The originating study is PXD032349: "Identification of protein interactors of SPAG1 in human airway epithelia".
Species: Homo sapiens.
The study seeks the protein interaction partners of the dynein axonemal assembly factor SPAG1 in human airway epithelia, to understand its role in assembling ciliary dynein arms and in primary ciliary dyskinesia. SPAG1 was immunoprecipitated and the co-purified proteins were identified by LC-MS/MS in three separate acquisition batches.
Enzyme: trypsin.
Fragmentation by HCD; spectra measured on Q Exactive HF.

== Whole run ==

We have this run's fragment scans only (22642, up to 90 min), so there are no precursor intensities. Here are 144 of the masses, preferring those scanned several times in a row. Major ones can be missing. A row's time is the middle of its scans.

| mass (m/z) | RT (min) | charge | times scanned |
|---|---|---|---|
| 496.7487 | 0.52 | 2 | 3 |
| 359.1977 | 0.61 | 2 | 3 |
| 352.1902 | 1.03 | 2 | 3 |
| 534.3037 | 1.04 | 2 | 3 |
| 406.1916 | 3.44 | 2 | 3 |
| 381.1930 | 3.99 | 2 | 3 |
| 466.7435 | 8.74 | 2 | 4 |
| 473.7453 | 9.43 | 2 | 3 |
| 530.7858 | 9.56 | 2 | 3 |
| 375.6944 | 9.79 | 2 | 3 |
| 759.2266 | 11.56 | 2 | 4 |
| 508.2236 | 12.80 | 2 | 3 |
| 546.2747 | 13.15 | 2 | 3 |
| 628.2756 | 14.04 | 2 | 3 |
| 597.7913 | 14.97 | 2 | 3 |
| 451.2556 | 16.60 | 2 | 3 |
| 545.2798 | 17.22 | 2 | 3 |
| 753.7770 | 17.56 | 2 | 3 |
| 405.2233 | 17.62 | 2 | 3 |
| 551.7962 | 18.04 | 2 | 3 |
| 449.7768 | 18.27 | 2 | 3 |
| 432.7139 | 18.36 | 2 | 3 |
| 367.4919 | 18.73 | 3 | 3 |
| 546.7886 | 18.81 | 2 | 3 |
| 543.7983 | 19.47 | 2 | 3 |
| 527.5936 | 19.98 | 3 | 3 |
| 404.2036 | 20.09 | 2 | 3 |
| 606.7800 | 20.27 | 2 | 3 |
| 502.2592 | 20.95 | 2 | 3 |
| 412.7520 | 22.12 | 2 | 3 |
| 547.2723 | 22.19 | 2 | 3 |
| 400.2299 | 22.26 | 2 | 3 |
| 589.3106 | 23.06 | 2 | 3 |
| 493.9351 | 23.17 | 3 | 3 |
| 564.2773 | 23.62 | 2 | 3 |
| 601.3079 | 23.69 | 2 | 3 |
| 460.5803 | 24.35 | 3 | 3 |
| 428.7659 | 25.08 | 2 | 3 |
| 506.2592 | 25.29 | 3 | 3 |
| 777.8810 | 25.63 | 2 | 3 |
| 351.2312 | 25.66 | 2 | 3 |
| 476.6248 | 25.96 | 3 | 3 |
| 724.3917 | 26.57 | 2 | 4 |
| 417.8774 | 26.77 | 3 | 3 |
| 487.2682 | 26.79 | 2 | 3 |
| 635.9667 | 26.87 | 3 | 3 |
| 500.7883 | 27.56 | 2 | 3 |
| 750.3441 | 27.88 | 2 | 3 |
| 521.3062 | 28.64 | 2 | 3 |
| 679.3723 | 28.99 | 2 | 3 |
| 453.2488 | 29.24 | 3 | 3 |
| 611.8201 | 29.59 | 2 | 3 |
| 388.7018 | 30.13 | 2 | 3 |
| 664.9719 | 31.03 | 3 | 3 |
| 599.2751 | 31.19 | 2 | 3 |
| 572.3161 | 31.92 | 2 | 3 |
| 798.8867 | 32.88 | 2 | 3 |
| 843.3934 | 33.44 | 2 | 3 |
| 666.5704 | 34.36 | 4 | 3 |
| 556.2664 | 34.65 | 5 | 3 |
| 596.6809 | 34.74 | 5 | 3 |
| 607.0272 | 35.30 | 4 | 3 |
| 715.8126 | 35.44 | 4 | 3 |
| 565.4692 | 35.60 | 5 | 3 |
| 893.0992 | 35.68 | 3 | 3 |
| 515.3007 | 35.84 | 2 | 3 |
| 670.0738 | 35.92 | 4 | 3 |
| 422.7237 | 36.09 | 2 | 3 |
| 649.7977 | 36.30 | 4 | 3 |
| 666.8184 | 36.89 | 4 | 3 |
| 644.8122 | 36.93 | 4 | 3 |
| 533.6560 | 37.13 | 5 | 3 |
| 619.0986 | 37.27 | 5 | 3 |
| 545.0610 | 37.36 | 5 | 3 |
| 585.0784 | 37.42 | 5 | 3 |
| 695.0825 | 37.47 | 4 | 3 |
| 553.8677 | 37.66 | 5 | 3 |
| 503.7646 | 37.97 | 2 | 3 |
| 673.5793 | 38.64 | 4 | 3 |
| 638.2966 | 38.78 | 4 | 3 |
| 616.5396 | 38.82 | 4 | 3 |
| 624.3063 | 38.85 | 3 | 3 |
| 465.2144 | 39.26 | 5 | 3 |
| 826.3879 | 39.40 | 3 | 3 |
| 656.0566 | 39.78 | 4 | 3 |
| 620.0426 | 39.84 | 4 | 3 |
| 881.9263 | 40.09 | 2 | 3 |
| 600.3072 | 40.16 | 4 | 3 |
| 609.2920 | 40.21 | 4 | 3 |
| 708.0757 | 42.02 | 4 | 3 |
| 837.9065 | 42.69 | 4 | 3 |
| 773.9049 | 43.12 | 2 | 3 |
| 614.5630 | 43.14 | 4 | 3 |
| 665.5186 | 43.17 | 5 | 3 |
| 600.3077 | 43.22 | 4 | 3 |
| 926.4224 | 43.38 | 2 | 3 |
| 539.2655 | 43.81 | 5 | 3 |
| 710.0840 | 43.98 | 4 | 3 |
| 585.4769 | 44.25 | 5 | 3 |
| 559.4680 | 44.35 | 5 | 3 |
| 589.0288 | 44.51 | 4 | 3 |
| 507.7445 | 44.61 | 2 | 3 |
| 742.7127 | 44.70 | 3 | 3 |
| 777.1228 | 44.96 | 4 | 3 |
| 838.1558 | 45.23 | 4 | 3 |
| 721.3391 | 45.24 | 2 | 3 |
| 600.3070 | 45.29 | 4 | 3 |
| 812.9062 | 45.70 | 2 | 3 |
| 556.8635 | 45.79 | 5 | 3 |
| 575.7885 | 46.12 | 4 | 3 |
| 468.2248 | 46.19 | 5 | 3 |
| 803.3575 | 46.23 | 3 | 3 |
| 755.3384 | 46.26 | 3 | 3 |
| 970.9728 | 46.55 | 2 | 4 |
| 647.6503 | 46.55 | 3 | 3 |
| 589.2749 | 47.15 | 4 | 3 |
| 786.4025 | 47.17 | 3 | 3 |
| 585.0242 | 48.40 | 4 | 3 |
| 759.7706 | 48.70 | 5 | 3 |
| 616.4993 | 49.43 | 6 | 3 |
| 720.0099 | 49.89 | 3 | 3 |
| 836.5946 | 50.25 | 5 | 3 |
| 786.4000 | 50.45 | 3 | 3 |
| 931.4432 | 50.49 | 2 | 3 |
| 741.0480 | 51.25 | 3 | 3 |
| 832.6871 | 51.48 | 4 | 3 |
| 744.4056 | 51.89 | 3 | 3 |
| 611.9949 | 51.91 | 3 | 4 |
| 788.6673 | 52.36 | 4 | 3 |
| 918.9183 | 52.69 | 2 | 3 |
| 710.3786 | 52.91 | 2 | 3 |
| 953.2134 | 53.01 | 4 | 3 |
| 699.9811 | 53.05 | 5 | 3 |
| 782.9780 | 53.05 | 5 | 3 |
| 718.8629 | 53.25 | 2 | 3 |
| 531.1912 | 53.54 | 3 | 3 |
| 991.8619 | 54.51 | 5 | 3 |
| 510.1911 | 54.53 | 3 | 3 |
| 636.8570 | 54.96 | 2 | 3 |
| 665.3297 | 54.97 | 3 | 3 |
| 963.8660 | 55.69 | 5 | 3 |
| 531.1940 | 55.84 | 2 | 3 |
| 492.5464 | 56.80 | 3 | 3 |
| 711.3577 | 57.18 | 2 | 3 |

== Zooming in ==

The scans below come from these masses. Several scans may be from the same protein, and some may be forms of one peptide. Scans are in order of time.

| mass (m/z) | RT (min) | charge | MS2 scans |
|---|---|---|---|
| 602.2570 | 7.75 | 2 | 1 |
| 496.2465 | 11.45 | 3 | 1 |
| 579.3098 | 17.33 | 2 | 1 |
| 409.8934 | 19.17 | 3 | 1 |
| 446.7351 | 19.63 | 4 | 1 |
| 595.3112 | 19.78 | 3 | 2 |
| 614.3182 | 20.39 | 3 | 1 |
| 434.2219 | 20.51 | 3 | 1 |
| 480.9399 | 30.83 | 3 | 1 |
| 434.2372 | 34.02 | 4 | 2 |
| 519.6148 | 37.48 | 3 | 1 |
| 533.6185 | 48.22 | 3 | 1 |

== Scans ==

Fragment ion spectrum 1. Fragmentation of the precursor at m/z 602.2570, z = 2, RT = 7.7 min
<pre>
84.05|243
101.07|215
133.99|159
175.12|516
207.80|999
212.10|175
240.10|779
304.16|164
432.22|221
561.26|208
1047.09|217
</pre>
Candidates:
* (pyro)-QQQQM(ox)EQER [almost certain]
Protein: Plectin (PLEC, Q15149)
Peak labels:
m/z 175.12: y1 +R
m/z 304.16: y2 +E
m/z 432.22: y3 +Q
m/z 561.26: y4 +E
m/z 240.10: b2 +(pyro)-QQ
m/z 84.05: a1
m/z 212.10: a2
m/z 101.07: immonium Q

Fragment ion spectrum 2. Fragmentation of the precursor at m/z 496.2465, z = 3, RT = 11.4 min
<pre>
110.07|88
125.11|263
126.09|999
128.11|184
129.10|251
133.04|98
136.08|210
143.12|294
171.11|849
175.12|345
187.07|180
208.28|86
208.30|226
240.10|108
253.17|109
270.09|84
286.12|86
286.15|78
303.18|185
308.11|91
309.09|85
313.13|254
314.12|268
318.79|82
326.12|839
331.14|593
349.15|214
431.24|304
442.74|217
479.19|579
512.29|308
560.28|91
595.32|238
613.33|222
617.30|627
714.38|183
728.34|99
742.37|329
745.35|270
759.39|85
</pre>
Candidates:
* (ac)-LRAETEQGEQQR [more likely than not]
Protein: Plectin (PLEC, Q15149), if the peptide is right
Peak labels:
m/z 175.12: y1 +R
m/z 303.18: y2 +Q
m/z 431.24: y3 +Q
m/z 560.28: y4 +E
m/z 617.30: y5 +G
m/z 745.35: y6 +Q
m/z 512.29: b4
m/z 613.33: b5 +T
m/z 742.37: b6 +E
m/z 286.15: y2-NH3
m/z 728.34: y6-NH3
m/z 595.32: b5-H2O
m/z 128.11: a1
m/z 714.38: a6

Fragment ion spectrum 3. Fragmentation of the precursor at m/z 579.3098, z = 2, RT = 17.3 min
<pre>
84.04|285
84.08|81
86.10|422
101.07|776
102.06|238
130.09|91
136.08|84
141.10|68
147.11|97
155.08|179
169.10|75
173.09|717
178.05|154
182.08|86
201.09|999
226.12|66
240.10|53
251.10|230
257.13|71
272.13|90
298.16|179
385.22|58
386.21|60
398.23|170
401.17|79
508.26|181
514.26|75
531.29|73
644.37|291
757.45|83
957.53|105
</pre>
Candidates:
* AEAELLQQQK [almost certain]
Protein: Plectin (PLEC, Q15149)
Peak labels:
m/z 147.11: y1 +K
m/z 531.29: y4 +QQQ
m/z 644.37: y5 +L
m/z 757.45: y6 +L
m/z 957.53: y8 +AE
m/z 201.09: b2 +AE
m/z 272.13: b3 +A
m/z 401.17: b4 +E
m/z 130.09: y1-NH3
m/z 385.22: y3-H2O
m/z 386.21: y3-NH3
m/z 514.26: y4-NH3
m/z 173.09: a2
m/z 257.13: int QQ
m/z 84.04: immonium E-H2O
m/z 84.08: immonium K-NH3
m/z 86.10: immonium L/I
m/z 101.07: immonium Q
m/z 102.06: immonium E

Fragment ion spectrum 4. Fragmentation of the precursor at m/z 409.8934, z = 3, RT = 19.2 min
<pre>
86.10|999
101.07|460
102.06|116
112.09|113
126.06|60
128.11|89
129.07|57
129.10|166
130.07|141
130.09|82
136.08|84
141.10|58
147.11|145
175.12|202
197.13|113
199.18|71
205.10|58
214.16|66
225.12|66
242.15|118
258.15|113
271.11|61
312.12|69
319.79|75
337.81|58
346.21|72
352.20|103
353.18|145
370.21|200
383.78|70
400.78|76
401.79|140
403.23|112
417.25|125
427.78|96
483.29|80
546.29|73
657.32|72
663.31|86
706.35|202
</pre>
Candidates:
* QLQLAQEAAQK [almost certain]
Protein: Plectin (PLEC, Q15149)
Peak labels:
m/z 147.11: y1 +K
m/z 346.21: y3 +AQ
m/z 417.25: y4 +A
m/z 546.29: y5 +E
m/z 242.15: b2 +QL
m/z 370.21: b3 +Q
m/z 483.29: b4 +L
m/z 129.10: y1-H2O
m/z 130.09: y1-NH3
m/z 258.15: y2-NH3
m/z 657.32: y6-NH3
m/z 225.12: b2-NH3
m/z 352.20: b3-H2O
m/z 353.18: b3-NH3
m/z 101.07: a1
m/z 214.16: a2
m/z 86.10: immonium L/I
m/z 102.06: immonium E

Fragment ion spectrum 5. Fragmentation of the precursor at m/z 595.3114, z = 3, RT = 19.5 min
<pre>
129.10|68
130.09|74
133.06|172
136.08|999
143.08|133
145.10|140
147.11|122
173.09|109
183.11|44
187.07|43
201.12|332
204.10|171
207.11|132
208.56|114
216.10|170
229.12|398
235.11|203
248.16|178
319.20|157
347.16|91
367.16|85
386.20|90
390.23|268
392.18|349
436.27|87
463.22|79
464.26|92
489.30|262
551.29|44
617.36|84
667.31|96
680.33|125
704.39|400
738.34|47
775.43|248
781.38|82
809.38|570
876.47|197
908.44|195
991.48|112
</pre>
Candidates:
* AALAHSEEVTASQVAATK [almost certain]
Protein: Plectin (PLEC, Q15149)
Peak labels:
m/z 147.11: y1 +K
m/z 248.16: y2 +T
m/z 319.20: y3 +A
m/z 390.23: y4 +A
m/z 489.30: y5 +V
m/z 617.36: y6 +Q
m/z 704.39: y7 +S
m/z 775.43: y8 +A
m/z 876.47: y9 +T
m/z 143.08: b2 +AA
m/z 464.26: b5 +LAH
m/z 551.29: b6 +S
m/z 680.33: b7 +E
m/z 809.38: b8 +E
m/z 908.44: b9 +V
m/z 129.10: y1-H2O
m/z 130.09: y1-NH3
m/z 991.48: b10-H2O
m/z 436.27: a5
m/z 781.38: a8
m/z 145.10: int TA-CO
m/z 173.09: int TA
m/z 183.11: int VT-H2O
m/z 201.12: int VT
m/z 216.10: int SQ
m/z 229.12: int EV
m/z 386.20: int ASQV

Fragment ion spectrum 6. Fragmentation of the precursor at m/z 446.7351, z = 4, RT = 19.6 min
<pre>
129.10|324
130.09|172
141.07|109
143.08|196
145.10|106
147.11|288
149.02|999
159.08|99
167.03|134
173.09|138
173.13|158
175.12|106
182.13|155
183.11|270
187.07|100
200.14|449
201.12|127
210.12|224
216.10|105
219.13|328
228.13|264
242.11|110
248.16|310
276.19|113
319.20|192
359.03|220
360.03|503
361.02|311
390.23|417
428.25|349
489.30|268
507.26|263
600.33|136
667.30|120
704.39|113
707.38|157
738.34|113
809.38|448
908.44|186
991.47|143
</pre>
The same neutral mass as scan 5, at another charge and at about the same time. Recurring here: scan 5's b8, b9, y1, y2, y3, y4, y5 and y7.
Candidates:
* AALAHSEEVTASQVAATK [almost certain]
Protein: Plectin (PLEC, Q15149)
Peak labels:
m/z 147.11: y1 +K
m/z 248.16: y2 +T
m/z 319.20: y3 +A
m/z 390.23: y4 +A
m/z 489.30: y5 +V
m/z 704.39: y7 +SQ
m/z 143.08: b2 +AA
m/z 809.38: b8
m/z 908.44: b9 +V
m/z 129.10: y1-H2O
m/z 130.09: y1-NH3
m/z 600.33: y6-NH3
m/z 991.47: b10-H2O

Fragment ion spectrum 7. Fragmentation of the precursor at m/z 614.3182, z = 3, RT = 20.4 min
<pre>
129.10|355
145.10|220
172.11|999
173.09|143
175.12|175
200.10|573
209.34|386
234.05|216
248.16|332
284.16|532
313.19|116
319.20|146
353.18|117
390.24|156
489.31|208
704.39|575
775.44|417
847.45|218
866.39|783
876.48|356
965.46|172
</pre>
Relative to scan 5, this peptide measures about 57.02 Da heavier. Shared peaks include that scan's y2, y3, y4, y5, y7, y8 and y9. Moved by the same mass: that scan's b2 to 200.10, b8 to 866.39, b9 to 965.46.
Candidates:
* (cam)-AALAHSEEVTASQVAATK [more likely than not]
Protein: Plectin (PLEC, Q15149), if the peptide is right
Peak labels:
m/z 248.16: y2 +TK
m/z 319.20: y3 +A
m/z 390.24: y4 +A
m/z 489.31: y5 +V
m/z 704.39: y7 +SQ
m/z 775.44: y8 +A
m/z 876.48: y9 +T
m/z 200.10: b2 +(cam)-AA
m/z 313.19: b3 +L
m/z 866.39: b8
m/z 965.46: b9 +V
m/z 129.10: y1-H2O
m/z 172.11: a2
m/z 145.10: int TA-CO
m/z 173.09: int TA

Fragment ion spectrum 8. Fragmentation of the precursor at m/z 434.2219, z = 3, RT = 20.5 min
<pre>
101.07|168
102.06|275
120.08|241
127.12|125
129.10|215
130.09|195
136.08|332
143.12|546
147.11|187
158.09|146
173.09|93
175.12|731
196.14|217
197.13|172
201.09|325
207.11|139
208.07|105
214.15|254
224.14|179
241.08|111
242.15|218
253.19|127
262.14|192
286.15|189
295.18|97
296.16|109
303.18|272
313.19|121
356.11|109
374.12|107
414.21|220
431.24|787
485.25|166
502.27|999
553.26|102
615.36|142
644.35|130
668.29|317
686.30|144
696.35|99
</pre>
Candidates:
* QLAEEDLAQQR [almost certain]
Protein: Plectin (PLEC, Q15149)
Peak labels:
m/z 175.12: y1 +R
m/z 303.18: y2 +Q
m/z 431.24: y3 +Q
m/z 502.27: y4 +A
m/z 615.36: y5 +L
m/z 242.15: b2 +QL
m/z 313.19: b3 +A
m/z 686.30: b6 +EED
m/z 158.09: y1-NH3
m/z 286.15: y2-NH3
m/z 414.21: y3-NH3
m/z 485.25: y4-NH3
m/z 224.14: b2-H2O
m/z 295.18: b3-H2O
m/z 296.16: b3-NH3
m/z 553.26: b5-H2O
m/z 668.29: b6-H2O
m/z 101.07: a1
m/z 214.15: a2
m/z 173.09: int AE-CO
m/z 201.09: int AE
m/z 356.11: int EED-H2O
m/z 374.12: int EED
m/z 102.06: immonium E

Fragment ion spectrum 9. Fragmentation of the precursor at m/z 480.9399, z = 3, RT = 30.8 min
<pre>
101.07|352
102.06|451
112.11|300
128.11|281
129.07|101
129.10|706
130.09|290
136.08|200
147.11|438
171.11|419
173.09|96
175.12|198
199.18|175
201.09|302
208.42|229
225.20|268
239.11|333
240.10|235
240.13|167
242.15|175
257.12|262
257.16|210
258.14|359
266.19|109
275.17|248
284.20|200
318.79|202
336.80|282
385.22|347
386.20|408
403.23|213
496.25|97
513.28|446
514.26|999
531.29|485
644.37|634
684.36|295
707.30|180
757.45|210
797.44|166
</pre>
Relative to scan 3, the neutral mass is about 283.19 Da heavier. Recurring here: that scan's y1, y4, y5 and y6. Moved by the same mass: scan 3's b4 to 684.36 (b6 here).
Candidates:
* (ac)-LKAEAELLQQQK [more likely than not]
Protein: Plectin (PLEC, Q15149), if the peptide is right
Peak labels:
m/z 147.11: y1 +K
m/z 275.17: y2 +Q
m/z 403.23: y3 +Q
m/z 531.29: y4 +Q
m/z 644.37: y5 +L
m/z 757.45: y6 +L
m/z 284.20: b2 +(ac)-LK
m/z 684.36: b6
m/z 797.44: b7 +L
m/z 129.10: y1-H2O
m/z 130.09: y1-NH3
m/z 257.16: y2-H2O
m/z 258.14: y2-NH3
m/z 386.20: y3-NH3
m/z 513.28: y4-H2O
m/z 514.26: y4-NH3
m/z 266.19: b2-H2O
m/z 128.11: a1
m/z 173.09: int AE-CO
m/z 201.09: int AE
m/z 242.15: int LQ
m/z 257.12: int QQ
m/z 101.07: immonium Q
m/z 102.06: immonium E

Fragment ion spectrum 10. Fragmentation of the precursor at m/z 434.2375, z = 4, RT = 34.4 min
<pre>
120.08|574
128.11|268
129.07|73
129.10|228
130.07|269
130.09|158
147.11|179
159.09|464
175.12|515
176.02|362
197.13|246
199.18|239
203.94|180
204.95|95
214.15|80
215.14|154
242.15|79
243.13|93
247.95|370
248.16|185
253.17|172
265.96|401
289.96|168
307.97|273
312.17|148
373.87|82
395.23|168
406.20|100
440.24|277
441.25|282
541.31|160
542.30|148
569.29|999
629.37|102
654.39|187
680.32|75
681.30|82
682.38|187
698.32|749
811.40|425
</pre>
Candidates:
* (ac)-LREQLQLLEEQHR [more likely than not]
Protein: Plectin (PLEC, Q15149), if the peptide is right
Peak labels:
m/z 175.12: y1 +R
m/z 312.17: y2 +H
m/z 440.24: y3 +Q
m/z 698.32: y5 +EE
m/z 811.40: y6 +L
m/z 406.20: y6++
m/z 441.25: b3 +(ac)-LRE
m/z 569.29: b4 +Q
m/z 682.38: b5 +L
m/z 680.32: y5-H2O
m/z 681.30: y5-NH3
m/z 128.11: a1
m/z 541.31: a4
m/z 654.39: a5
m/z 214.15: int QL-CO
m/z 215.14: int LE-CO
m/z 242.15: int QL
m/z 243.13: int LE

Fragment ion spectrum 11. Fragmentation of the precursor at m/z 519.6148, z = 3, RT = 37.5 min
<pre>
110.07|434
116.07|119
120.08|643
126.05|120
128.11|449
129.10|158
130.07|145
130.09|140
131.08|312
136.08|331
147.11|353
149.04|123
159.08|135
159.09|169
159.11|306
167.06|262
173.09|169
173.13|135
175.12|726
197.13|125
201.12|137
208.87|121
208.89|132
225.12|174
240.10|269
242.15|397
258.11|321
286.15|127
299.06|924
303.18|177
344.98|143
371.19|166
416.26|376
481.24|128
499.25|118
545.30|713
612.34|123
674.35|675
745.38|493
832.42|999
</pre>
Candidates:
* LQEAGILSAEELQR [almost certain]
Protein: Plectin (PLEC, Q15149)
Peak labels:
m/z 175.12: y1 +R
m/z 303.18: y2 +Q
m/z 416.26: y3 +L
m/z 545.30: y4 +E
m/z 674.35: y5 +E
m/z 745.38: y6 +A
m/z 832.42: y7 +S
m/z 242.15: b2 +LQ
m/z 371.19: b3 +E
m/z 499.25: b5 +AG
m/z 612.34: b6 +I
m/z 286.15: y2-NH3
m/z 225.12: b2-NH3
m/z 481.24: b5-H2O
m/z 131.08: int SA-CO
m/z 159.08: int SA
m/z 173.13: int LS-CO
m/z 201.12: int LS
m/z 240.10: int QE-H2O
m/z 258.11: int QE

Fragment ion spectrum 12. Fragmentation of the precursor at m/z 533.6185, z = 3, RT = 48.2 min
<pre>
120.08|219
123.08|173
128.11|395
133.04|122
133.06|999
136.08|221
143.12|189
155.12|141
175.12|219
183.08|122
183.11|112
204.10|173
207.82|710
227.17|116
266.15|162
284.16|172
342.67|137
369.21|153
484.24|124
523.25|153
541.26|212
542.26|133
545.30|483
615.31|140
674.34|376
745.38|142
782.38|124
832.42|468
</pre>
Against scan 11, this peptide measures about 42.01 Da heavier. Shared peaks include scan 11's y1, y4, y5, y6 and y7. Moved by the same mass: that scan's b2 to 284.16, b5 to 541.26.
Candidates:
* (ac)-LQEAGILSAEELQR [highly likely]
Protein: Plectin (PLEC, Q15149)
Peak labels:
m/z 175.12: y1 +R
m/z 545.30: y4 +ELQ
m/z 674.34: y5 +E
m/z 745.38: y6 +A
m/z 832.42: y7 +S
m/z 284.16: b2 +(ac)-LQ
m/z 484.24: b4 +EA
m/z 541.26: b5 +G
m/z 266.15: b2-H2O
m/z 523.25: b5-H2O
m/z 128.11: a1
m/z 227.17: int IL

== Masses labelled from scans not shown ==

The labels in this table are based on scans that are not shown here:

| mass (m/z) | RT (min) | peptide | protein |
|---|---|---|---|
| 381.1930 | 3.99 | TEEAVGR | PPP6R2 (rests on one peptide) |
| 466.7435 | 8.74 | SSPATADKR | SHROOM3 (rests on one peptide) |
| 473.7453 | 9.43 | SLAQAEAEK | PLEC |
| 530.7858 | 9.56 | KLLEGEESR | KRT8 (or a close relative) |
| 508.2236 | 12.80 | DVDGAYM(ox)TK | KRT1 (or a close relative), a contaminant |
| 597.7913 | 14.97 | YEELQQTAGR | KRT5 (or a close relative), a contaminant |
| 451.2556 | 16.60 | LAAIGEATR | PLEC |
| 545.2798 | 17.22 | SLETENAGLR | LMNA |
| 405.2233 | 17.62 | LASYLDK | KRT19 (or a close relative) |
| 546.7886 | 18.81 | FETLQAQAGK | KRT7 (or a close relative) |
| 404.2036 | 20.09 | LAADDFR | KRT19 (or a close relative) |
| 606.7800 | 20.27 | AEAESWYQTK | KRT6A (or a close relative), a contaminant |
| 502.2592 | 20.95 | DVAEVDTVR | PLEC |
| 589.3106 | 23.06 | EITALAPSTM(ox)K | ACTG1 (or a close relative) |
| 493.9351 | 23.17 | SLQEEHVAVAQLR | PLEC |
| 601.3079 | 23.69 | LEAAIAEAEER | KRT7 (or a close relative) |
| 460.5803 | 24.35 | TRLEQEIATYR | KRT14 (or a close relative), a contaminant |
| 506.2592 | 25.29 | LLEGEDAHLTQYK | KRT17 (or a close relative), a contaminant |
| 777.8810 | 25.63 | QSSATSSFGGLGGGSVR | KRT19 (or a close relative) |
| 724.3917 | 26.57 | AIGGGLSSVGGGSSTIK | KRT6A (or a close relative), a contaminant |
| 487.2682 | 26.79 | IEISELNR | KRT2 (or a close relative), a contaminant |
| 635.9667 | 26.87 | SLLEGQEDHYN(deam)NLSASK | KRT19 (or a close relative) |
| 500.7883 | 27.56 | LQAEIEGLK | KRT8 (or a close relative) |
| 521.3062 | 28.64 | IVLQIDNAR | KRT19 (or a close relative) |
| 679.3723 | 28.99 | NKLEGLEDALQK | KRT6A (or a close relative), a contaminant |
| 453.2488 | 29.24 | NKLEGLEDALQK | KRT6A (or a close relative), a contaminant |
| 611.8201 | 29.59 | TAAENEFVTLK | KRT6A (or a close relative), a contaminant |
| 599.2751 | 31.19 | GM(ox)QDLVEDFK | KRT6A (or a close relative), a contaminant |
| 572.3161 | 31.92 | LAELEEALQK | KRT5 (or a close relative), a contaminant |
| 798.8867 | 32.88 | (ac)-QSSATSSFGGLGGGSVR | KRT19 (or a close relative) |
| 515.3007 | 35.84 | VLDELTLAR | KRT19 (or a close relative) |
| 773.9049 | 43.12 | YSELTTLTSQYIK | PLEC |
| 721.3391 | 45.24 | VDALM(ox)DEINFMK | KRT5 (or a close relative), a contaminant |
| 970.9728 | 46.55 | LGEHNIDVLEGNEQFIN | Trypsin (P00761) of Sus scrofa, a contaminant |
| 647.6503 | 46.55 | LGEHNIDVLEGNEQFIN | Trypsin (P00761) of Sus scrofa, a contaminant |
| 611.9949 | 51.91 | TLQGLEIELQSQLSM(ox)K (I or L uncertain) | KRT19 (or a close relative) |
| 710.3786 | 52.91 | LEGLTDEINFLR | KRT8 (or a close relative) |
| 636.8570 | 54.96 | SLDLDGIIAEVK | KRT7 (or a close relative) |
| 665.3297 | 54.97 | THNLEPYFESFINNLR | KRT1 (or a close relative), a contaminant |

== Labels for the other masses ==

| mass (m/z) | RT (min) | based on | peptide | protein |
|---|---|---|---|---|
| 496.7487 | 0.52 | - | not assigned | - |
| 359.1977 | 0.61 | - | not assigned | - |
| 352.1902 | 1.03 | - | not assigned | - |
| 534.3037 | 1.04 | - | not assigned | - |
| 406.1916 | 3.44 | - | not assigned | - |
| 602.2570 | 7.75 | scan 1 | (pyro)-QQQQM(ox)EQER | PLEC |
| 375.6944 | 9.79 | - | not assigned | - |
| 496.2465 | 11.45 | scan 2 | (ac)-LRAETEQGEQQR (uncertain) | PLEC, if the peptide is right |
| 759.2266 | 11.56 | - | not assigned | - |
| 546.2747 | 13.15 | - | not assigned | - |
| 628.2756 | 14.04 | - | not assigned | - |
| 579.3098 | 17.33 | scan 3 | AEAELLQQQK | PLEC |
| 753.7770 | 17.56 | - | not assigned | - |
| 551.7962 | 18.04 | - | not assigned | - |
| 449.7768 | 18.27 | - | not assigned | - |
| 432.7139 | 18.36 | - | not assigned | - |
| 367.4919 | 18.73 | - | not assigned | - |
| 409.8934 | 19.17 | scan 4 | QLQLAQEAAQK | PLEC |
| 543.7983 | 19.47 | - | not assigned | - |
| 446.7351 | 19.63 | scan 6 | AALAHSEEVTASQVAATK | PLEC |
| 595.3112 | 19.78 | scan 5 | AALAHSEEVTASQVAATK | PLEC |
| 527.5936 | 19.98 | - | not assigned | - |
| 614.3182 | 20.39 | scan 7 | (cam)-AALAHSEEVTASQVAATK (uncertain) | PLEC, if the peptide is right |
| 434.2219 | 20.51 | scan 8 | QLAEEDLAQQR | PLEC |
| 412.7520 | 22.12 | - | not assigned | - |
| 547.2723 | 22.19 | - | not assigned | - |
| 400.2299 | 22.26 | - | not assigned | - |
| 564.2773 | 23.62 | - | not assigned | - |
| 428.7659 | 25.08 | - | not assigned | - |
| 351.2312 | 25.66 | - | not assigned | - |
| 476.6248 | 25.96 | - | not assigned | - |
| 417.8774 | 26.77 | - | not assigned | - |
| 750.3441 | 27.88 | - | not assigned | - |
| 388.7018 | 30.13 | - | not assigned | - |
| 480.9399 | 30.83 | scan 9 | (ac)-LKAEAELLQQQK (uncertain) | PLEC, if the peptide is right |
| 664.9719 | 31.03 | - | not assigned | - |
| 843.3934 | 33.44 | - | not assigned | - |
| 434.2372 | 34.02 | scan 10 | (ac)-LREQLQLLEEQHR (uncertain) | PLEC, if the peptide is right |
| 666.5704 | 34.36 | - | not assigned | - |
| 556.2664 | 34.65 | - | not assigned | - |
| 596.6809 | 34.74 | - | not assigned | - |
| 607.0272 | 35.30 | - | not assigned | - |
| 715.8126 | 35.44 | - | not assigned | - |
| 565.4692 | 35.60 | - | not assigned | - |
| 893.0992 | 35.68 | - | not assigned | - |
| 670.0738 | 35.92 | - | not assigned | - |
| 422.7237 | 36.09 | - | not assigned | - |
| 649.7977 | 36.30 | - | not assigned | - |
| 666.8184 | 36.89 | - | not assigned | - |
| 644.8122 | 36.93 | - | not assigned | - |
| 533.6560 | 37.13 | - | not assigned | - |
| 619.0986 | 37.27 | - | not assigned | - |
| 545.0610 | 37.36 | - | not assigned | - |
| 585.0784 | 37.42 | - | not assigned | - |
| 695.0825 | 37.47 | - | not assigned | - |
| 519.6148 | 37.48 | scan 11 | LQEAGILSAEELQR | PLEC |
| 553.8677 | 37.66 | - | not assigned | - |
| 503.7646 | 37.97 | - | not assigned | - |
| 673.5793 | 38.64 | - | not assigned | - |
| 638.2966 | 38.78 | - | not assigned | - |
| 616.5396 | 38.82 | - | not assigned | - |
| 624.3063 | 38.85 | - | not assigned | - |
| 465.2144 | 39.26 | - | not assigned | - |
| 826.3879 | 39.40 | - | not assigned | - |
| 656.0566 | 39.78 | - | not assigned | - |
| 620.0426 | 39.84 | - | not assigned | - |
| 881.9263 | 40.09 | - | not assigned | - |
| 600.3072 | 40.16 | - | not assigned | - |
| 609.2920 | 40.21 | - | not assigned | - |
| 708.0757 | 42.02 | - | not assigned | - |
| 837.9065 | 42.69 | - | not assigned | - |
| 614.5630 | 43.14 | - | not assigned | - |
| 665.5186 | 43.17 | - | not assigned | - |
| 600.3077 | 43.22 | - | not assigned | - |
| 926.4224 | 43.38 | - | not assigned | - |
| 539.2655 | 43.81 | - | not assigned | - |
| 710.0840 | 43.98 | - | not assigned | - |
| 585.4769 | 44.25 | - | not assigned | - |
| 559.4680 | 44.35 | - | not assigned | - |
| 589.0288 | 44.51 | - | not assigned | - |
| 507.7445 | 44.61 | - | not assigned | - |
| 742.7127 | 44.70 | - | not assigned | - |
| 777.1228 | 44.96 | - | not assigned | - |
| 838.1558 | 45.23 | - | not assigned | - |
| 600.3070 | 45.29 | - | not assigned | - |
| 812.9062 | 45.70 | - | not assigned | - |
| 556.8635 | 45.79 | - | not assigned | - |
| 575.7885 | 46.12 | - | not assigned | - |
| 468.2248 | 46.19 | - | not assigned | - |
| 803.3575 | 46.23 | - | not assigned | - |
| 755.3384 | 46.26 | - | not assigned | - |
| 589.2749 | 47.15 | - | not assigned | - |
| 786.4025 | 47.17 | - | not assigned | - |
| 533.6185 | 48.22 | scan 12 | (ac)-LQEAGILSAEELQR | PLEC |
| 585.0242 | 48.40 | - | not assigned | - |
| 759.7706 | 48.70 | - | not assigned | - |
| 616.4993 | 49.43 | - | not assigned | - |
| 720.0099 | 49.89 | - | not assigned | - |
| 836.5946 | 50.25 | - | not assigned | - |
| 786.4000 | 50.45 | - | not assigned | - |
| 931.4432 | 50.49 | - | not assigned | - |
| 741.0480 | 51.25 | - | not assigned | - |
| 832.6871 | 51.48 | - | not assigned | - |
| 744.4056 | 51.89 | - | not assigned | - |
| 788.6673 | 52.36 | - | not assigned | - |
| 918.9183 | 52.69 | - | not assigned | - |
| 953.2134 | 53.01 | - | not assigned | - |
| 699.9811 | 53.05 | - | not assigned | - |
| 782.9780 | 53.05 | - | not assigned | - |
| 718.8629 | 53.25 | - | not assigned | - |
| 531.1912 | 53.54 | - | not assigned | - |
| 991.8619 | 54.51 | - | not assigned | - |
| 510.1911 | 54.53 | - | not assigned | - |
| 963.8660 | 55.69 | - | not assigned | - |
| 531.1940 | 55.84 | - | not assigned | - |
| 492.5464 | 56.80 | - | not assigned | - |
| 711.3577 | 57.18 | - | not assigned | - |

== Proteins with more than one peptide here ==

- Scans 1, 3, 4, 5, 6, 8, 11 and 12: 6 peptides of Plectin (PLEC, Q15149). These scans cover residues 2172-2182, 2432-2442, 2464-2473, 2674-2682, 2744-2761 and 2795-2808 of its 4684 residues. Scans 2, 7, 9 and 10 may belong here too.